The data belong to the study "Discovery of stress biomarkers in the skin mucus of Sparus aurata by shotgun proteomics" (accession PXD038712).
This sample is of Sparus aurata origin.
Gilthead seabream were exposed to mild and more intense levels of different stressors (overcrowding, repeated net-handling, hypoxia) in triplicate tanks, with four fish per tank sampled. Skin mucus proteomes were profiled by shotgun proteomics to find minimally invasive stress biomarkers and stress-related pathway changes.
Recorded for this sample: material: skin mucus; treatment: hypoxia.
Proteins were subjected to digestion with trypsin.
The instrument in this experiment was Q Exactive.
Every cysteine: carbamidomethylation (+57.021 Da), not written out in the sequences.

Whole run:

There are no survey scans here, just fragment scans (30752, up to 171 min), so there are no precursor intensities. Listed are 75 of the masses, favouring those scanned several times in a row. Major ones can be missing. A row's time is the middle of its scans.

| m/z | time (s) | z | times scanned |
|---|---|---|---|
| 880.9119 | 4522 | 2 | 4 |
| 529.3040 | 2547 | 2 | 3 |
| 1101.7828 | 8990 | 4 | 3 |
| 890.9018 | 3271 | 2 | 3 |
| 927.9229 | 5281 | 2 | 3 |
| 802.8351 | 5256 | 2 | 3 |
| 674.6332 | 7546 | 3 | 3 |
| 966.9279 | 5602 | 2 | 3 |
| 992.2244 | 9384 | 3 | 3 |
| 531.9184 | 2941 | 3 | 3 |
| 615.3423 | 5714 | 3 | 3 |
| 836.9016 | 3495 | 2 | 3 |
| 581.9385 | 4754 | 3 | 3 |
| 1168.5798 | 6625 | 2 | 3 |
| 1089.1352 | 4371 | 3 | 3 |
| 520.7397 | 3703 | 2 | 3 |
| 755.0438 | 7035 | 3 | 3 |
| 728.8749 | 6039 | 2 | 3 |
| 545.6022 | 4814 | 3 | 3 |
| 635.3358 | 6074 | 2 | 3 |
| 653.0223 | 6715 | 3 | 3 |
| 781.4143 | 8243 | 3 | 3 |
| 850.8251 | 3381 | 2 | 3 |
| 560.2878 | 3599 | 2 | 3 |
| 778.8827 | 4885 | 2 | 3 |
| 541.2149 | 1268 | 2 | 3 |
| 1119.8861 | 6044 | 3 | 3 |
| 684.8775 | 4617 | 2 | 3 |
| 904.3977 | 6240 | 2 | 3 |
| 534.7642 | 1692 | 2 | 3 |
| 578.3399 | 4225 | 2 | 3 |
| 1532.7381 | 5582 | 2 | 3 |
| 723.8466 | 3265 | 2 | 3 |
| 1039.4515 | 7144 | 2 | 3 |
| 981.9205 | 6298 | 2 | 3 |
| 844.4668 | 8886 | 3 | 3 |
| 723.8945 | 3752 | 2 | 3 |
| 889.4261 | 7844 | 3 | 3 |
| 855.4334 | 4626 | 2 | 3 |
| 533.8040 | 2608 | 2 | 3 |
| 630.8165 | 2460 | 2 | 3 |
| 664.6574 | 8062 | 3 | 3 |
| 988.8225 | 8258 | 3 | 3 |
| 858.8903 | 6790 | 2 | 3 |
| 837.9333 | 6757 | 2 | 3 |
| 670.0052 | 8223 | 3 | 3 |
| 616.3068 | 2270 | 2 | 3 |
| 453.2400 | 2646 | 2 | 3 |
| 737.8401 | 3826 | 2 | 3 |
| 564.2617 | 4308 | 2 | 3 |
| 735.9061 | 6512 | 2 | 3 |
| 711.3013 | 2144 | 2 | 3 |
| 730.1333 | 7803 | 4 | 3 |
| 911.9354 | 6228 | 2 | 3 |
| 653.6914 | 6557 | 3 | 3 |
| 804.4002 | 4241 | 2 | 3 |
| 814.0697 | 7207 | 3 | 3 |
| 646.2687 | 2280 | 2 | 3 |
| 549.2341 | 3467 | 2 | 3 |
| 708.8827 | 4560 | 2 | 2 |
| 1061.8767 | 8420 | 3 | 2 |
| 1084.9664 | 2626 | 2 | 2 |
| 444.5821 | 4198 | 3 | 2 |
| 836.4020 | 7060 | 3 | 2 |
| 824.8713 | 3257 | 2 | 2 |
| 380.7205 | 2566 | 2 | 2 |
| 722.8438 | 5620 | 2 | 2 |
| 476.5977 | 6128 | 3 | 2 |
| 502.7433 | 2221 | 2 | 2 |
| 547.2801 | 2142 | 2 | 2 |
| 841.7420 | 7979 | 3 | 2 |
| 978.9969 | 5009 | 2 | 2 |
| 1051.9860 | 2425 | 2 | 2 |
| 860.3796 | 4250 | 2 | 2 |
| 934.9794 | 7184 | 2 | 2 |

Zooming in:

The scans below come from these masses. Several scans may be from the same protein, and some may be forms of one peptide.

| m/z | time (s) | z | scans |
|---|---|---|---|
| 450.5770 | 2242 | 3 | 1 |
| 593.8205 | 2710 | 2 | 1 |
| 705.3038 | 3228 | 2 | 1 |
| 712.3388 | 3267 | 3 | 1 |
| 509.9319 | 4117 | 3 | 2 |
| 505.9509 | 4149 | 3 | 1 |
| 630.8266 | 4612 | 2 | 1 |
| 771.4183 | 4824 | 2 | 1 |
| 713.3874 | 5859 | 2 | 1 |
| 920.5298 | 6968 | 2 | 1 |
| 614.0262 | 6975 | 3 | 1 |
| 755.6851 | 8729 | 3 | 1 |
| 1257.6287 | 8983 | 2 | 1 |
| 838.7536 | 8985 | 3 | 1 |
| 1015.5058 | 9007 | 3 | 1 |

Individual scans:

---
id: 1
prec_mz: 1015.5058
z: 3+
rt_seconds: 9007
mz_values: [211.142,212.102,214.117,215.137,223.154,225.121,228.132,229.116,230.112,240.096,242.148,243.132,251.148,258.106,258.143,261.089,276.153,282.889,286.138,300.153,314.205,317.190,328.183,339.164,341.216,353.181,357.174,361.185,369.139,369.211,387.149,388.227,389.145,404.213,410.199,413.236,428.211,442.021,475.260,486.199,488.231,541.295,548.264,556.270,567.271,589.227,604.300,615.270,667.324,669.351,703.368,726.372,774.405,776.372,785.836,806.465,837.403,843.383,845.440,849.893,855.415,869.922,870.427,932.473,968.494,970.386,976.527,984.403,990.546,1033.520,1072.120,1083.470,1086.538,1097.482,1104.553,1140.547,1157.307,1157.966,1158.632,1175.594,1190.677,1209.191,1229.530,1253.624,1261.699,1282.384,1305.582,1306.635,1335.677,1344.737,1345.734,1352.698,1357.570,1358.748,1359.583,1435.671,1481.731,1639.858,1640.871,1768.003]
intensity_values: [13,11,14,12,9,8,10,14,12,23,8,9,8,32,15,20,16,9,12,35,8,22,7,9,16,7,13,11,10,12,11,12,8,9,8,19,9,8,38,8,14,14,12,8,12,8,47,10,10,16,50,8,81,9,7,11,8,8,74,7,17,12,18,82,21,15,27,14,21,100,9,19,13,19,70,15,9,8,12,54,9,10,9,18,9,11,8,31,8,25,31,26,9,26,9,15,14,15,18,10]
Top hit: GLELQQGELGDLVEQEMAATSAAVESAAAR - high
Source protein: Huntingtin-interacting protein 1 (HIP1, A0A671WX58)
Annotation:
212.10,internal-SAA-H2O
214.12,internal-AAA
215.14,internal-LE-CO
225.12,internal-LE-H2O
229.12,internal-DL
230.11,internal-SAA
240.10,internal-EQ-H2O
242.15,internal-LQ
243.13,internal-LE
258.11,internal-EQ
261.09,internal-EM
286.14,internal-LGD
300.15,b3
317.19,y3
328.18,internal-DLV
339.16,internal-VEQ-H2O
357.17,internal-VEQ
369.14,internal-EQE-H2O
387.15,internal-EQE
388.23,y4
389.15,internal-QEM
413.24,b4
428.21,internal-QGEL
475.26,y5
541.30,b5
604.30,y6
669.35,b6
703.37,y7
726.37,b7
774.41,y8
837.40,b8-H2O
845.44,y9
855.42,b8
932.47,y10
968.49,b9
1033.52,y11
1086.54,y12-H2O
1104.55,y12
1140.55,b11
1175.59,y13
1253.62,b12
1306.64,y14
1335.68,b13-NH3
1352.70,b13
1435.67,y15
1481.73,b14
Apparently also in the isolation window: HLEGMSDEAIMELNLPTGIPILYELDK [z=3] - b2 251.15, y5 667.32, b9 970.39, y8 990.55, b10 1083.47, y11 1261.70, y12 1358.75

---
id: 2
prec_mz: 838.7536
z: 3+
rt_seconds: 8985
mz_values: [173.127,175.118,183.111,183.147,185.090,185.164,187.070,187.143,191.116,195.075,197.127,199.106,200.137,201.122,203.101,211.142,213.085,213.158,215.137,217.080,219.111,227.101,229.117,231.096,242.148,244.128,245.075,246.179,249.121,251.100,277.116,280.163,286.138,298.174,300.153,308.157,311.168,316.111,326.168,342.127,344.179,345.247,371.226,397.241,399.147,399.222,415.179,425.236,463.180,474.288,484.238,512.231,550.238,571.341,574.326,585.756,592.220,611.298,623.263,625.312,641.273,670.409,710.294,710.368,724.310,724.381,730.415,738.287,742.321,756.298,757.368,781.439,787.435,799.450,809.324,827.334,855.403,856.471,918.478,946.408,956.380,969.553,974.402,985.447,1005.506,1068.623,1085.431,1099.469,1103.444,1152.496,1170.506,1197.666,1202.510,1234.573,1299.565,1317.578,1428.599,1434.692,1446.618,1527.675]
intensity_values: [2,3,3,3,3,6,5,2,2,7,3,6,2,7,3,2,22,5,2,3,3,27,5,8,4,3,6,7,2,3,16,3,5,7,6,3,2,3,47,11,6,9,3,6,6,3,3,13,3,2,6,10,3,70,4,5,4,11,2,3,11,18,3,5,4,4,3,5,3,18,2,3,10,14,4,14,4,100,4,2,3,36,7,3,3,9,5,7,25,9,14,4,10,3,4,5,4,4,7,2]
Top hit: ETIPEDGIEDAFEVLGEVPEVVK - very high
Source protein: Coatomer subunit beta' (LOC115572341, A0A671W6E6)
Annotation:
173.13,y3²⁺
183.15,internal-IP-CO
185.16,internal-VL-CO
187.07,internal-DA
187.14,internal-TI-CO
191.12,internal-AF-CO
197.13,internal-VP
199.11,internal-PE-CO
201.12,internal-EV-CO
203.10,a2
211.14,internal-IP
213.09,b2-H2O
213.16,internal-VL
215.14,internal-TI
217.08,internal-ED-CO
219.11,internal-AF
227.10,internal-PE
229.12,internal-EV
231.10,b2
245.08,internal-ED
246.18,y2
249.12,internal-FE-CO
277.12,internal-FE
286.14,internal-DGI
300.15,internal-GIE
316.11,internal-EDA
326.17,b3-H2O
342.13,internal-PED
344.18,b3
345.25,y3
399.15,internal-PEDG
399.22,internal-EVLG
415.18,internal-EDGI
425.24,internal-VPEV
463.18,internal-EDAF
474.29,y4
512.23,internal-PEDGI
571.34,y5
641.27,internal-PEDGIE
670.41,y6
724.31,b7-H2O
742.32,b7
781.44,y7-H2O
799.45,y7
855.40,b8
856.47,y8
969.55,y9
1068.62,y10
1099.47,b10
1152.50,b11-H2O
1170.51,b11
1197.67,y11
1299.57,b12-H2O
1317.58,b12
1428.60,b13-H2O
1446.62,b13
1527.68,b14-H2O

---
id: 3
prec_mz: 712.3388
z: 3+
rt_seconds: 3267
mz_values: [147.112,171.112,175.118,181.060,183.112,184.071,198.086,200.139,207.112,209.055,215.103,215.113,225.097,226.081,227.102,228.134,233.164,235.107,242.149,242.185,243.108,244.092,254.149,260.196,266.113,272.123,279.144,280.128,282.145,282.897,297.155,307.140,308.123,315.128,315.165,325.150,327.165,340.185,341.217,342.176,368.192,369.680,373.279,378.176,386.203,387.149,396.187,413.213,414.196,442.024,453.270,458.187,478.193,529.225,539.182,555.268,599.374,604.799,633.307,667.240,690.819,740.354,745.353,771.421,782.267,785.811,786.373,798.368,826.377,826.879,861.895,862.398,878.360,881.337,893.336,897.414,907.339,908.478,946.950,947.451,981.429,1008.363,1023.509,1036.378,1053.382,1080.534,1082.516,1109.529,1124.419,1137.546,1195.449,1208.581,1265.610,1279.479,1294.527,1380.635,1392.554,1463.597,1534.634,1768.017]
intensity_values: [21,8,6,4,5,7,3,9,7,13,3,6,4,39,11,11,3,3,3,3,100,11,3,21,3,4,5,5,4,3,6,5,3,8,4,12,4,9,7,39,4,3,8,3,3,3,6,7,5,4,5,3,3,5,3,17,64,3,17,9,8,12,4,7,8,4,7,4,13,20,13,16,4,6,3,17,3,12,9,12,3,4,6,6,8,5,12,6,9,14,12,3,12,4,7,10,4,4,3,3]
Top hit: NQVAAGDVDGAGGDHGDPEIIK - very high
Source protein: Nardilysin b (N-arginine dibasic convertase) (NRDC, A0A671VPY5)
Annotation:
147.11,y1
171.11,internal-VA
200.14,internal-QV-CO
215.10,internal-DV
215.11,a2
225.10,b2-H2O
226.08,b2-NH3
227.10,internal-PE
228.13,internal-QV
242.15,internal-VAA
242.19,y2-H2O
243.11,b2
244.09,internal-AGD
260.20,y2
272.12,internal-GDV
315.13,internal-AAGD
325.15,b3-NH3
340.19,internal-PEI
342.18,b3
373.28,y3
387.15,internal-GDVD
396.19,b4-NH3
413.21,b4
453.27,internal-PEII
599.37,y5
604.80,y12²⁺
633.31,y13²⁺
690.82,y14²⁺
740.35,y15²⁺
771.42,y7
826.38,y17²⁺
826.88,y17²⁺ iso1
861.90,y18²⁺
862.40,y18²⁺ iso1
897.41,y19²⁺
908.48,y8
946.95,y20²⁺
947.45,y20²⁺ iso1
981.43,b11-NH3
1023.51,y9
1080.53,y10
1137.55,y11
1208.58,y12
1265.61,y13
1380.64,y14

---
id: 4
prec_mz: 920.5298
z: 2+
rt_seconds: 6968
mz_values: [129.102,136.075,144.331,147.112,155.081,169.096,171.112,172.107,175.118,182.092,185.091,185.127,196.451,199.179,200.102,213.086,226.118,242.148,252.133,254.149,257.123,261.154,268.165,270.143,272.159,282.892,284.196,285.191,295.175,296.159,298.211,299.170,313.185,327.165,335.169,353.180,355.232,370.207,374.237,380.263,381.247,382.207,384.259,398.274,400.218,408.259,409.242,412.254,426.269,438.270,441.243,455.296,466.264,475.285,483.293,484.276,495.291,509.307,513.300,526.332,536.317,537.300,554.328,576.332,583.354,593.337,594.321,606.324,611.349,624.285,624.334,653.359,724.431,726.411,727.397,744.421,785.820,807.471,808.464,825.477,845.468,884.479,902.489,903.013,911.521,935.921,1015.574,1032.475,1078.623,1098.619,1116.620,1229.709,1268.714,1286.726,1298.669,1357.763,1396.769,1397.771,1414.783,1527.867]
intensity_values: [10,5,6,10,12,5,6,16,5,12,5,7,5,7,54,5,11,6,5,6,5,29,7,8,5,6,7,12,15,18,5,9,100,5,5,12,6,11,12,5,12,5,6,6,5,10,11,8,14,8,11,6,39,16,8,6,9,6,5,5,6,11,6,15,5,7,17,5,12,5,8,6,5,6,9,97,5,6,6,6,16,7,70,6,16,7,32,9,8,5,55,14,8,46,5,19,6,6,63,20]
Top hit: QALLGAGLTLGTPATTINK - very high
Source protein: acetyl-CoA C-acetyltransferase (ACAT1, A0A671W2S9)
Annotation:
129.10,y1-H2O
147.11,y1
169.10,internal-PA
171.11,internal-LG
172.11,a2
182.09,b2-H2O
185.13,internal-AL
200.10,b2
242.15,internal-LGA
252.13,internal-TPA-H2O
254.15,internal-GLT-H2O
261.15,y2
270.14,internal-TPA
272.16,internal-GLT
284.20,internal-LLG
285.19,a3
295.18,b3-H2O
296.16,b3-NH3
298.21,internal-ALL
299.17,internal-LGAG
313.19,b3
327.17,internal-GTPA
355.23,internal-ALLG
374.24,y3
398.27,a4
408.26,b4-H2O
409.24,b4-NH3
426.27,b4
455.30,a5
466.26,b5-NH3
475.29,y4
483.29,b5
484.28,internal-PATTI
526.33,a6
536.32,b6-H2O
537.30,b6-NH3
554.33,b6
576.33,y5
583.35,a7
593.34,b7-H2O
594.32,b7-NH3
611.35,b7
724.43,b8
726.41,y7-H2O
727.40,y7-NH3
744.42,y7
807.47,b9-H2O
825.48,b9
845.47,y8
884.48,y9-H2O
902.49,y9
911.52,p-H2O²⁺
1015.57,y10
1078.62,b12-H2O
1098.62,y11-H2O
1116.62,y11
1229.71,y12
1268.71,y13-H2O
1286.73,y13
1357.76,y14
1396.77,y15-H2O
1397.77,y15-H2O iso1
1414.78,y15
1527.87,y16

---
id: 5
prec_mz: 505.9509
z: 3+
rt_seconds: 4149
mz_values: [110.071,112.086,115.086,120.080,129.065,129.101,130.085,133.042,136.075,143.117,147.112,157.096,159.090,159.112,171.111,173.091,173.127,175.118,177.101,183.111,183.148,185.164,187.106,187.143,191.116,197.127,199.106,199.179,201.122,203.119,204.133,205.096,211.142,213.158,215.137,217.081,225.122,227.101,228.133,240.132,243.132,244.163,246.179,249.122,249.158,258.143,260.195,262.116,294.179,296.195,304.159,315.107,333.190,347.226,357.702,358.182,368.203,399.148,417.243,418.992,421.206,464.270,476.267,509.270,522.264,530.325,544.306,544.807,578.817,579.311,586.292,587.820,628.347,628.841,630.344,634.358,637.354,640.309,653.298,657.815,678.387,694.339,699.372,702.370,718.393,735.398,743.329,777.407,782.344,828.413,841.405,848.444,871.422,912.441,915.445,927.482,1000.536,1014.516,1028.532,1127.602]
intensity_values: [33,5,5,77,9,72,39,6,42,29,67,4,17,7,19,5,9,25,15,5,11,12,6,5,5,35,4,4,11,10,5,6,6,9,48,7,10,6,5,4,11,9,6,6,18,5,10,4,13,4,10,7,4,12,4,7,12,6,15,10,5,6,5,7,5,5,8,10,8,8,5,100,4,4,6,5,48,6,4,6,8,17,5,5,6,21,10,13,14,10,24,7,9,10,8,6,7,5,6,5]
Top hit: ELVSNRVELESLK - very high
Source protein: Huntingtin-interacting protein 1 (HIP1, A0A671WX58)
Annotation:
112.09,immonium R-NH3
129.10,y1-H2O
130.09,y1-NH3
147.11,y1
215.14,a2
225.12,b2-H2O
243.13,b2
260.20,y2
347.23,y3
358.18,internal-SNR
476.27,y4
544.31,y9²⁺
544.81,y9²⁺ iso1
578.82,y10-H2O²⁺
579.31,y10-NH3²⁺
587.82,y10²⁺
628.35,y11-H2O²⁺
628.84,y11-NH3²⁺
637.35,y11²⁺
699.37,b6
718.39,y6
927.48,b8

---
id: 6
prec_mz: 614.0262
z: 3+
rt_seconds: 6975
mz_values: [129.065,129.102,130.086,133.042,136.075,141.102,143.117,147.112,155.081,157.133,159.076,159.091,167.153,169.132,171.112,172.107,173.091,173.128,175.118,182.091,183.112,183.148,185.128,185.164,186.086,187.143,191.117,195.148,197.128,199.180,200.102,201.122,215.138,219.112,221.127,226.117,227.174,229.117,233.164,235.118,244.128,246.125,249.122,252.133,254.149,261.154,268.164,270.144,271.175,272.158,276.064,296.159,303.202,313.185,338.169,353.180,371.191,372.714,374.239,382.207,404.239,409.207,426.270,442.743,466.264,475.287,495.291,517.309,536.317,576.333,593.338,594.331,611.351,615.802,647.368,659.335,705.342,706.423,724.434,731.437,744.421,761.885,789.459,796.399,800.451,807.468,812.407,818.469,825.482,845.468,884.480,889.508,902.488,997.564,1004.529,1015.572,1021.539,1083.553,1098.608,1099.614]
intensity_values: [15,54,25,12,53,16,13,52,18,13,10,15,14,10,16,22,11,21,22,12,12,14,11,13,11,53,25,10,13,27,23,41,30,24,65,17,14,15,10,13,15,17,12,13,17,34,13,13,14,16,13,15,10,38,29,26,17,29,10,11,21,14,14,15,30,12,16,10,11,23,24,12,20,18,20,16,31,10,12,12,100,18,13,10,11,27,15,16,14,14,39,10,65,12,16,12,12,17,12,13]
The same neutral mass as scan 4, in a different charge state and at about the same time. The peaks in common include scan 4's y2, y3, y4, y5, y7, y8, y9 and y10.
Top hit: QALLGAGLTLGTPATTINK - high
Source protein: acetyl-CoA C-acetyltransferase (ACAT1, A0A671W2S9)
Annotation:
129.10,y1-H2O
130.09,y1-NH3
147.11,y1
172.11,a2
182.09,b2-H2O
186.09,internal-GAG
200.10,b2
244.13,y2-NH3
252.13,internal-TPA-H2O
254.15,internal-GLT-H2O
261.15,y2
270.14,internal-TPA
272.16,internal-GLT
296.16,b3-NH3
313.19,b3
371.19,internal-TPAT
372.71,y7²⁺
374.24,y3
426.27,b4
442.74,y9-H2O²⁺
466.26,b5-NH3
475.29,y4
536.32,b6-H2O
576.33,y5
593.34,b7-H2O
611.35,b7
647.37,y6
706.42,b8-H2O
724.43,b8
744.42,y7
807.47,b9-H2O
825.48,b9
845.47,y8
884.48,y9-H2O
902.49,y9
997.56,y10-H2O
1015.57,y10
1098.61,y11-H2O
1099.61,y11-H2O iso1

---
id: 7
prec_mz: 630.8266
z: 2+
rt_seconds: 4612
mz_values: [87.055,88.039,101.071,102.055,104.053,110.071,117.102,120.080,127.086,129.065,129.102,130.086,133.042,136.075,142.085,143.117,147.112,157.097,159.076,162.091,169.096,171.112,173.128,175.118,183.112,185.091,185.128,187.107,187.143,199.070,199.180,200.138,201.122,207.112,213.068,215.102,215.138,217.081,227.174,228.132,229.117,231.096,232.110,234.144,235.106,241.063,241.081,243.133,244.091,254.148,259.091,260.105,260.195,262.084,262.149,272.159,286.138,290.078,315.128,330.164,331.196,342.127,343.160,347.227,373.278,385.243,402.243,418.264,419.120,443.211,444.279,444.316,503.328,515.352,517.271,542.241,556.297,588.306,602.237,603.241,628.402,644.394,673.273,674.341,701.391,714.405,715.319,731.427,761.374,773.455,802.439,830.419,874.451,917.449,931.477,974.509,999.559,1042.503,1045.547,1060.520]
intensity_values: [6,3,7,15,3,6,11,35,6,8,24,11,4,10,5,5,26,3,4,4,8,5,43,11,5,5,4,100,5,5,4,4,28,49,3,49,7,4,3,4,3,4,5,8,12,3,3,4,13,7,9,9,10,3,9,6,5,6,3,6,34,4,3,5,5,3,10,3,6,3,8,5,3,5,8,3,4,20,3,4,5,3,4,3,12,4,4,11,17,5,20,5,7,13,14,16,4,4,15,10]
Top hit: SLEETLADVQR - very high
Source protein: Structural maintenance of chromosomes protein (SMC2, A0A671YH47)
Annotation:
88.04,immonium D
101.07,immonium Q
102.06,immonium E
173.13,a2
175.12,y1
183.11,b2-H2O
201.12,b2
330.16,b3
402.24,y3
517.27,y4
542.24,b5-H2O
588.31,y5
701.39,y6
802.44,y7
931.48,y8
1042.50,y9-H2O
1060.52,y9
Apparently also in the isolation window: DVAGDASEAALLK [z=2] - y1 147.11, b2 215.10, y2 260.20, b3 286.14, b4 343.16, y3 373.28, y4 444.32, y5 515.35, y6 644.39, y7 731.43, y10 974.51, y11 1045.55

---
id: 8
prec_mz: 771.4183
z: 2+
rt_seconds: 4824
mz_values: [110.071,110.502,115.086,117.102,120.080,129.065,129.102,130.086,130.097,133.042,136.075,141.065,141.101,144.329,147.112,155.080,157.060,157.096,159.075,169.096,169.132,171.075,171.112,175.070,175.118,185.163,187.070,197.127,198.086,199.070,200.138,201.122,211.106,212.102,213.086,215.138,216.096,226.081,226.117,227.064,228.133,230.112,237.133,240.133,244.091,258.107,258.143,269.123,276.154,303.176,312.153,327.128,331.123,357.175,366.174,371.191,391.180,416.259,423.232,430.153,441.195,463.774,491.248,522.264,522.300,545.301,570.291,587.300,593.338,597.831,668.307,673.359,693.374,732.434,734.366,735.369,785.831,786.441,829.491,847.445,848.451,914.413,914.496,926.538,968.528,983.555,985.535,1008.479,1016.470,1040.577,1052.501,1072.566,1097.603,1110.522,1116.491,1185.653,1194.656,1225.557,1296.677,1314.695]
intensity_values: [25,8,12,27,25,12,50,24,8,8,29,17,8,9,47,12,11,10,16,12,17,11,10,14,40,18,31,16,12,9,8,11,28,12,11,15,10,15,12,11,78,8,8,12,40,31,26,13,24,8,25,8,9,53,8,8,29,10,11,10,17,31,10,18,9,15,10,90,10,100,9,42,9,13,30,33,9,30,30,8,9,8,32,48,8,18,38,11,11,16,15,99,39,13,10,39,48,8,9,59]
Top hit: VQELSAQIQELQR - very high
Source protein: Structural maintenance of chromosomes protein (SMC2, A0A671YH47)
Annotation:
175.12,y1
200.14,a2
211.11,b2-NH3
228.13,b2
303.18,y2
357.18,b3
371.19,internal-QEL
416.26,y3
545.30,y4
673.36,y5
786.44,y6
914.50,y7
985.54,y8
1072.57,y9
1185.65,y10
1296.68,y11-H2O
1314.70,y11
Apparently also in the isolation window: SSSSPGGGPPPIVTFR [z=2] - b2 175.07, y3 423.23, y4 522.30, y6 732.43, y7 829.49, y8 926.54, y9 983.56, y10 1040.58, y11 1097.60, y12 1194.66

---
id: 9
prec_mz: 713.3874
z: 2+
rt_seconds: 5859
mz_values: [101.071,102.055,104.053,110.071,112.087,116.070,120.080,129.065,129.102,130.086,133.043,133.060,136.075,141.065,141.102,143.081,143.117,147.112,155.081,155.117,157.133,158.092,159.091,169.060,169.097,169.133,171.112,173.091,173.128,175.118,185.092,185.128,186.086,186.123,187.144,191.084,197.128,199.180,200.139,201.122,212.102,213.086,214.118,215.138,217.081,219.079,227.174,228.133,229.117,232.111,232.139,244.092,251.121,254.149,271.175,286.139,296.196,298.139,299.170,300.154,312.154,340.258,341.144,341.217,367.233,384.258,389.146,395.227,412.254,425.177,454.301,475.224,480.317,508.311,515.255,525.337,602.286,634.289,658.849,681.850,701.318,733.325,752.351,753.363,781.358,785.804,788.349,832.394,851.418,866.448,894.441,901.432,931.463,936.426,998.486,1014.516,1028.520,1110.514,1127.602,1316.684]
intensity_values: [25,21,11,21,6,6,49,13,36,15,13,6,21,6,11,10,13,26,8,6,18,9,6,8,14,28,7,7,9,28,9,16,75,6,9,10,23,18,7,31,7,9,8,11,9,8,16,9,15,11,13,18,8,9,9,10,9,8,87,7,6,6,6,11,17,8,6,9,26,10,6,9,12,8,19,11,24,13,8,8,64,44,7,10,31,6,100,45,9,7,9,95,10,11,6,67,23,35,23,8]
Top hit: ANLLLLSPENEGR - very high
Source protein: Nardilysin b (N-arginine dibasic convertase) (NRDC, A0A671VPY5)
Annotation:
102.06,immonium E
112.09,immonium R-NH3
158.09,a2
169.06,b2-NH3
175.12,y1
186.09,b2
232.14,y2
271.18,a3
299.17,b3
340.26,internal-LLL
341.14,internal-PEN
341.22,internal-NLL
384.26,a4
395.23,b4-NH3
412.25,b4
454.30,internal-NLLL
475.22,y4
508.31,b5-NH3
525.34,b5
701.32,y6
788.35,y7
901.43,y8
1014.52,y9
1127.60,y10
Apparently also in the isolation window: RYEQGFITDPVVMSPNER [z=3] - y4 515.26, y5 602.29, b5 634.29, y6 733.33, b6 781.36, y7 832.39, b7 894.44, y8 931.46, y9 1028.52, b9 1110.51

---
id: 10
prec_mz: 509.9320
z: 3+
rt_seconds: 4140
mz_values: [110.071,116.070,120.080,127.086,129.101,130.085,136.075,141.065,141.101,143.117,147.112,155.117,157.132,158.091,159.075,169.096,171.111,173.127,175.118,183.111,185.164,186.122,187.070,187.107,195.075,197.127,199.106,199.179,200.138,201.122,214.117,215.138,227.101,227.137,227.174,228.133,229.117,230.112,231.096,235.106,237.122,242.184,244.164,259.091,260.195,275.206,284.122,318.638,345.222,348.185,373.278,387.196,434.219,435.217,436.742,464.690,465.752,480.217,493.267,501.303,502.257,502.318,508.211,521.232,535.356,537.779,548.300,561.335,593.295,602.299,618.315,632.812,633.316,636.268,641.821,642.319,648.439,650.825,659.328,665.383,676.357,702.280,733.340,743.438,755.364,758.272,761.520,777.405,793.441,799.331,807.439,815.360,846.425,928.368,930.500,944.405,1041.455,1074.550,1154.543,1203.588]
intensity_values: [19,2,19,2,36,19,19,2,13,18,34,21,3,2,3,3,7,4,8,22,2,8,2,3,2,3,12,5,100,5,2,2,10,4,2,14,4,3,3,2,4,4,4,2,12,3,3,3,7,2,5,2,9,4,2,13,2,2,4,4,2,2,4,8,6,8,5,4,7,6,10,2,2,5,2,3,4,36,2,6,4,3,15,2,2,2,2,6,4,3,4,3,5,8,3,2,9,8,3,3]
Top hit: NIPEGSHQYELLK - very high
Source protein: MOB kinase activator 1A (MOB1A, A0A671UWC8)
Annotation:
110.07,immonium H
129.10,y1-H2O
130.09,y1-NH3
136.08,immonium Y
147.11,y1
159.08,internal-EG-CO
187.07,internal-EG
199.11,internal-PE-CO
199.18,internal-LL-CO
200.14,a2
227.10,internal-PE
227.17,internal-LL
228.13,b2
242.18,y2-H2O
260.20,y2
284.12,internal-PEG
373.28,y3
434.22,y11³⁺
465.75,y7²⁺
502.32,y4
508.21,internal-PEGSH
537.78,y9²⁺
593.30,y10-H2O²⁺
602.30,y10²⁺
636.27,internal-PEGSHQ
641.82,y11-H2O²⁺
642.32,y11-H2O²⁺ iso1
650.83,y11²⁺
665.38,y5
793.44,y6
930.50,y7
1074.55,y9
1203.59,y10

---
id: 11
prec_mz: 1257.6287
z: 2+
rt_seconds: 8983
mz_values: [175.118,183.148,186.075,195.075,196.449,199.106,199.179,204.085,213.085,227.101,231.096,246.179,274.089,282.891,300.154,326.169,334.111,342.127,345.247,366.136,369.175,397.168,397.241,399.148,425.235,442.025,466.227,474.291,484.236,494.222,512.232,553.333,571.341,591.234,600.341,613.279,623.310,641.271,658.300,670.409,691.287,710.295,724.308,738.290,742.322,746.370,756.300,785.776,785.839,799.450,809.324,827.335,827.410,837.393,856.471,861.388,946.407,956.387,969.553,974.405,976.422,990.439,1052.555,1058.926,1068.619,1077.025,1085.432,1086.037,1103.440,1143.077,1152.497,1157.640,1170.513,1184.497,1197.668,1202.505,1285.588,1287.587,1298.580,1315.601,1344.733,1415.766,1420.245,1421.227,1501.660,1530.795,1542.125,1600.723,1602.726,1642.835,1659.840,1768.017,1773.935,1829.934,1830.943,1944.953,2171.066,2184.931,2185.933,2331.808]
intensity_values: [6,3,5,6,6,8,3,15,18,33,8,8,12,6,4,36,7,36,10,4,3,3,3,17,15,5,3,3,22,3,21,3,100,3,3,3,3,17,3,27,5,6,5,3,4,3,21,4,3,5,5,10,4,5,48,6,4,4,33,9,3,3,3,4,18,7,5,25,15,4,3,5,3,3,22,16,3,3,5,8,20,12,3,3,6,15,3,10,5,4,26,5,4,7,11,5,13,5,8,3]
The same neutral mass as scan 2, in a different charge state and at about the same time. The peaks in common include scan 2's y4, y5, y6, y7, y8, y9, y10 and y11.
Top hit: ETIPEDGIEDAFEVLGEVPEVVK - very high
Source protein: Coatomer subunit beta' (LOC115572341, A0A671W6E6)
Annotation:
199.11,internal-PE-CO
213.09,b2-H2O
227.10,internal-PE
231.10,b2
246.18,y2
300.15,internal-GIE
326.17,b3-H2O
342.13,internal-PED
345.25,y3
399.15,internal-PEDG
425.24,internal-VPEV
474.29,y4
512.23,internal-PEDGI
553.33,y5-H2O
571.34,y5
641.27,internal-PEDGIE
670.41,y6
724.31,b7-H2O
742.32,b7
799.45,y7
837.39,b8-H2O
856.47,y8
969.55,y9
1068.62,y10
1077.03,y20-H2O²⁺
1086.04,y20²⁺
1152.50,b11-H2O
1170.51,b11
1197.67,y11
1344.73,y12
1415.77,y13
1530.80,y14
1659.84,y15
1829.93,y17
1830.94,y17 iso1
1944.95,y18
2171.07,y20

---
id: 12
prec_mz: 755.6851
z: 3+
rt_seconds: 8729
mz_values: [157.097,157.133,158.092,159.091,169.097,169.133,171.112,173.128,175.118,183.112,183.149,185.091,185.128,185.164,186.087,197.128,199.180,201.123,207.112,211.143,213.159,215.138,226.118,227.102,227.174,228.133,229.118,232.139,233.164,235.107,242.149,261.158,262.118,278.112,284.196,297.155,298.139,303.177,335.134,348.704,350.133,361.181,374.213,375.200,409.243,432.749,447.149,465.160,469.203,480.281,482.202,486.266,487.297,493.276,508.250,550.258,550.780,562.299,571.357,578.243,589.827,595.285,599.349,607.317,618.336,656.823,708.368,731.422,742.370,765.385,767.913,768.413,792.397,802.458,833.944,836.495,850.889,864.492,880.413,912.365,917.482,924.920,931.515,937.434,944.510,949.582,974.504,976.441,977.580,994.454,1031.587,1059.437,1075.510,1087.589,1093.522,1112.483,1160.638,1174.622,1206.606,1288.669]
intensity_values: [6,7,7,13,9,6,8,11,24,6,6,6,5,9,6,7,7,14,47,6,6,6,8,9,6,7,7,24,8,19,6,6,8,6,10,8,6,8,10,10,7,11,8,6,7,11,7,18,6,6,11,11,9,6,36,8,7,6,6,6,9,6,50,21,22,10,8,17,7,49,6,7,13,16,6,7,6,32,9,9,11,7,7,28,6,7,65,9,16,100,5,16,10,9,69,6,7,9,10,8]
Top hit: SFDDIGYNFIVGGDGTVFEGR - very high
Source protein: Peptidoglycan recognition protein 5 (pglyrp5, A0A671V1U8)
Annotation:
157.10,internal-VG
158.09,y1-NH3
171.11,internal-IG
173.13,internal-TV-CO
175.12,y1
183.11,internal-TV-H2O
185.16,internal-IV-CO
201.12,internal-TV
207.11,a2
213.16,internal-IV
229.12,internal-DI
232.14,y2
233.16,internal-FI-CO
235.11,b2
261.16,internal-FI
262.12,internal-NF
278.11,internal-YN
335.13,internal-GYN
350.13,b3
361.18,y3
375.20,internal-NFI
447.15,b4-H2O
465.16,b4
482.20,internal-GYNF
508.25,y4
578.24,b5
607.32,y5
708.37,y6
765.39,y7
880.41,y8
912.37,b8
937.43,y9
976.44,y10-H2O
994.45,y10
1059.44,b9
1075.51,y11-H2O
1093.52,y11
1206.61,y12

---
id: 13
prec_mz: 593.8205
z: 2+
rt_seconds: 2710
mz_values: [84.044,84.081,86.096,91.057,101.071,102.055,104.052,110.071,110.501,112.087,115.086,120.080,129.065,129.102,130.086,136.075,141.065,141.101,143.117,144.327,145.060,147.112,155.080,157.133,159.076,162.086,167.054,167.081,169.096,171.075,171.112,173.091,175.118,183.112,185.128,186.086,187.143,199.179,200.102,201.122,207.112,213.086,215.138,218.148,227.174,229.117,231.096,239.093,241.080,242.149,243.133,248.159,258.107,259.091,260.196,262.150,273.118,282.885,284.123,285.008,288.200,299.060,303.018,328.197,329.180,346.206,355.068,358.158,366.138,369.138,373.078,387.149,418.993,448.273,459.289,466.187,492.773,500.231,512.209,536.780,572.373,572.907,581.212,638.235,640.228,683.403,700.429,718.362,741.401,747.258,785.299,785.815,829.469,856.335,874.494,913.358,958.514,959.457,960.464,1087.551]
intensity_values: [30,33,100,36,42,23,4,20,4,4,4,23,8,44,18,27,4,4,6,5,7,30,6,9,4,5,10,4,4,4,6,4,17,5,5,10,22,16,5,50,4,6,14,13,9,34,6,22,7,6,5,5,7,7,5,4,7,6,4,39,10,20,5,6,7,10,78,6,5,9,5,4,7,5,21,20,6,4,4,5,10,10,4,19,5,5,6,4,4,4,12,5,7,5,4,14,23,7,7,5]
Top hit: VEEEQILQAK - very high
Source protein: Structural maintenance of chromosomes protein (SMC2, A0A671YH47)
Annotation:
84.04,immonium E-H2O
84.08,immonium K-NH3
86.10,immonium L/I
101.07,immonium Q
102.06,immonium E
129.10,y1-H2O
130.09,y1-NH3
147.11,y1
201.12,a2
218.15,y2
229.12,b2
328.20,y3-H2O
329.18,y3-NH3
346.21,y3
358.16,b3
369.14,internal-EEQ-H2O
387.15,internal-EEQ
459.29,y4
500.23,internal-EEQI
572.37,y5
683.40,y6-NH3
700.43,y6
829.47,y7
958.51,y8
1087.55,y9

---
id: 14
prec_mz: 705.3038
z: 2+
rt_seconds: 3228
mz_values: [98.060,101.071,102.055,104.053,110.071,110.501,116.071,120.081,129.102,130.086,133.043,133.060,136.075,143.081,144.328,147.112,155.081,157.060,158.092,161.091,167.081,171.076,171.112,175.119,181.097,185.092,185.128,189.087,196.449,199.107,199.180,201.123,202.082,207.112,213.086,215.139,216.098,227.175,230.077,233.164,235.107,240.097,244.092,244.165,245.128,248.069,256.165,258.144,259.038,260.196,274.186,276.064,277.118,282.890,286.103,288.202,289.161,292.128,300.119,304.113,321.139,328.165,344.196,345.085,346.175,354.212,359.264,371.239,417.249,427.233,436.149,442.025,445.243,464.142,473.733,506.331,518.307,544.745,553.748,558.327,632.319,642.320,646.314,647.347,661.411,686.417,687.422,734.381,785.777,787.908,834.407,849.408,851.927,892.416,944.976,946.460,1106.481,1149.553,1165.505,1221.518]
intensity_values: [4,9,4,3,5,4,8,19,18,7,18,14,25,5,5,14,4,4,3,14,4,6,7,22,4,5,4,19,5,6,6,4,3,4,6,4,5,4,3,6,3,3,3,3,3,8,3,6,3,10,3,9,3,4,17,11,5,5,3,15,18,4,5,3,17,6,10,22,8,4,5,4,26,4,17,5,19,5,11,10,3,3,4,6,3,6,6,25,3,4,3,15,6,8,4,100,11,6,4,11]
Top hit: TSDCPDSEFPVR - very high
Source protein: Nardilysin b (N-arginine dibasic convertase) (NRDC, A0A671VPY5)
Annotation:
102.06,immonium E
120.08,immonium F
133.04,immonium C(cam)
158.09,y1-NH3
161.09,a2
171.08,b2-H2O
175.12,y1
185.09,internal-PD-CO
189.09,b2
213.09,internal-PD
245.13,internal-FP
248.07,internal-DC-CO
274.19,y2
276.06,internal-DC
277.12,internal-EF
286.10,b3-H2O
300.12,internal-PDS
304.11,b3
344.20,internal-FPV
354.21,y3-NH3
371.24,y3
436.15,a4
464.14,b4
473.73,y8²⁺
518.31,y4
544.75,y9-H2O²⁺
553.75,y9²⁺
647.35,y5
734.38,y6
849.41,y7
946.46,y8
1106.48,y9
1221.52,y10

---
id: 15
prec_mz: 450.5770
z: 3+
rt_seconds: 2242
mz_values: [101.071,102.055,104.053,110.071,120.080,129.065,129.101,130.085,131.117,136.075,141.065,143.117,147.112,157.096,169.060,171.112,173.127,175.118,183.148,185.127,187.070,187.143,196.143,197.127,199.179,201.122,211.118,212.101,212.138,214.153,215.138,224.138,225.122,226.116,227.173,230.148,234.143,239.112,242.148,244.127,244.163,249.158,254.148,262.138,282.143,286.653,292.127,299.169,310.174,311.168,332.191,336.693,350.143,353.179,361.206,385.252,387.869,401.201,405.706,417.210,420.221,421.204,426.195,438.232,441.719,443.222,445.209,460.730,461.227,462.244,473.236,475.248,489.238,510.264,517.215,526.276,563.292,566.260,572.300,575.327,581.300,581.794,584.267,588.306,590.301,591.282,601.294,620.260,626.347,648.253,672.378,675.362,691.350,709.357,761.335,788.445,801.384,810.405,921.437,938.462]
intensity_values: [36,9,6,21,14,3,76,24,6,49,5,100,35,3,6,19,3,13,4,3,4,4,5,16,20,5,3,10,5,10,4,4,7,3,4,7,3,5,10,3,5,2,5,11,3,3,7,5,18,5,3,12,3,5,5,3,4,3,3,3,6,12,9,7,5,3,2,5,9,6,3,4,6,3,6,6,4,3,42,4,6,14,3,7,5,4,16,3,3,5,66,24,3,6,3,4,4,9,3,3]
Top hit: GLQLQTHPNVDK - very high
Source protein: Coatomer subunit delta (ARCN1, A0A671UKN7)
Annotation:
101.07,immonium Q
110.07,immonium H
129.10,y1-H2O
130.09,y1-NH3
143.12,a2
147.11,y1
171.11,b2
244.13,y2-H2O
262.14,y2
282.14,b3-NH3
286.65,y5²⁺
299.17,b3
311.17,internal-PNV
361.21,y3
405.71,y7²⁺
426.20,internal-PNVD
460.73,y8-H2O²⁺
475.25,y4
526.28,y9²⁺
572.30,y5
581.30,y10-H2O²⁺
581.79,y10-NH3²⁺
590.30,y10²⁺
675.36,p²⁺
691.35,y6-H2O
709.36,y6
810.41,y7
921.44,y8-NH3
938.46,y8

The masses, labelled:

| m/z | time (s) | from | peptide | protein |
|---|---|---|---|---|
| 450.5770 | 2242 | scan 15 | GLQLQTHPNVDK | ARCN1 |
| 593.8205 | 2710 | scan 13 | VEEEQILQAK | SMC2 |
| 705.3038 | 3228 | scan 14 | TSDCPDSEFPVR | NRDC |
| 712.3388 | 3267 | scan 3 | NQVAAGDVDGAGGDHGDPEIIK | NRDC |
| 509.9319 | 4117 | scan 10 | NIPEGSHQYELLK | MOB1A |
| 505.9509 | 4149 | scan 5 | ELVSNRVELESLK | HIP1 |
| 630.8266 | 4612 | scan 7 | SLEETLADVQR | SMC2 |
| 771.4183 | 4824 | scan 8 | VQELSAQIQELQR | SMC2 |
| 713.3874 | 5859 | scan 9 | ANLLLLSPENEGR | NRDC |
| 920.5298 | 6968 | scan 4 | QALLGAGLTLGTPATTINK | ACAT1 |
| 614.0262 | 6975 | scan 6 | QALLGAGLTLGTPATTINK | ACAT1 |
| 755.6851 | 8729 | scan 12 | SFDDIGYNFIVGGDGTVFEGR | pglyrp5 |
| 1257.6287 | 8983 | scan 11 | ETIPEDGIEDAFEVLGEVPEVVK | Coatomer subunit beta' (A0A671W6E6) |
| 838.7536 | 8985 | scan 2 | ETIPEDGIEDAFEVLGEVPEVVK | Coatomer subunit beta' (A0A671W6E6) |
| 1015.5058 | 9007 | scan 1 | GLELQQGELGDLVEQEMAATSAAVESAAAR | HIP1 |

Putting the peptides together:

- Scans 1 and 5: 2 peptides of Huntingtin-interacting protein 1 (HIP1, A0A671WX58). These scans cover residues 541-553 and 792-821 of its 1047 residues.
- Scans 3, 9 and 14: 3 peptides of Nardilysin b (N-arginine dibasic convertase) (NRDC, A0A671VPY5). These scans cover residues 34-55, 549-561 and 613-624 of its 1100 residues.
- Scans 7, 8 and 13: 3 peptides of Structural maintenance of chromosomes protein (SMC2, A0A671YH47). These scans cover residues 274-286, 298-308 and 723-732 of its 1200 residues.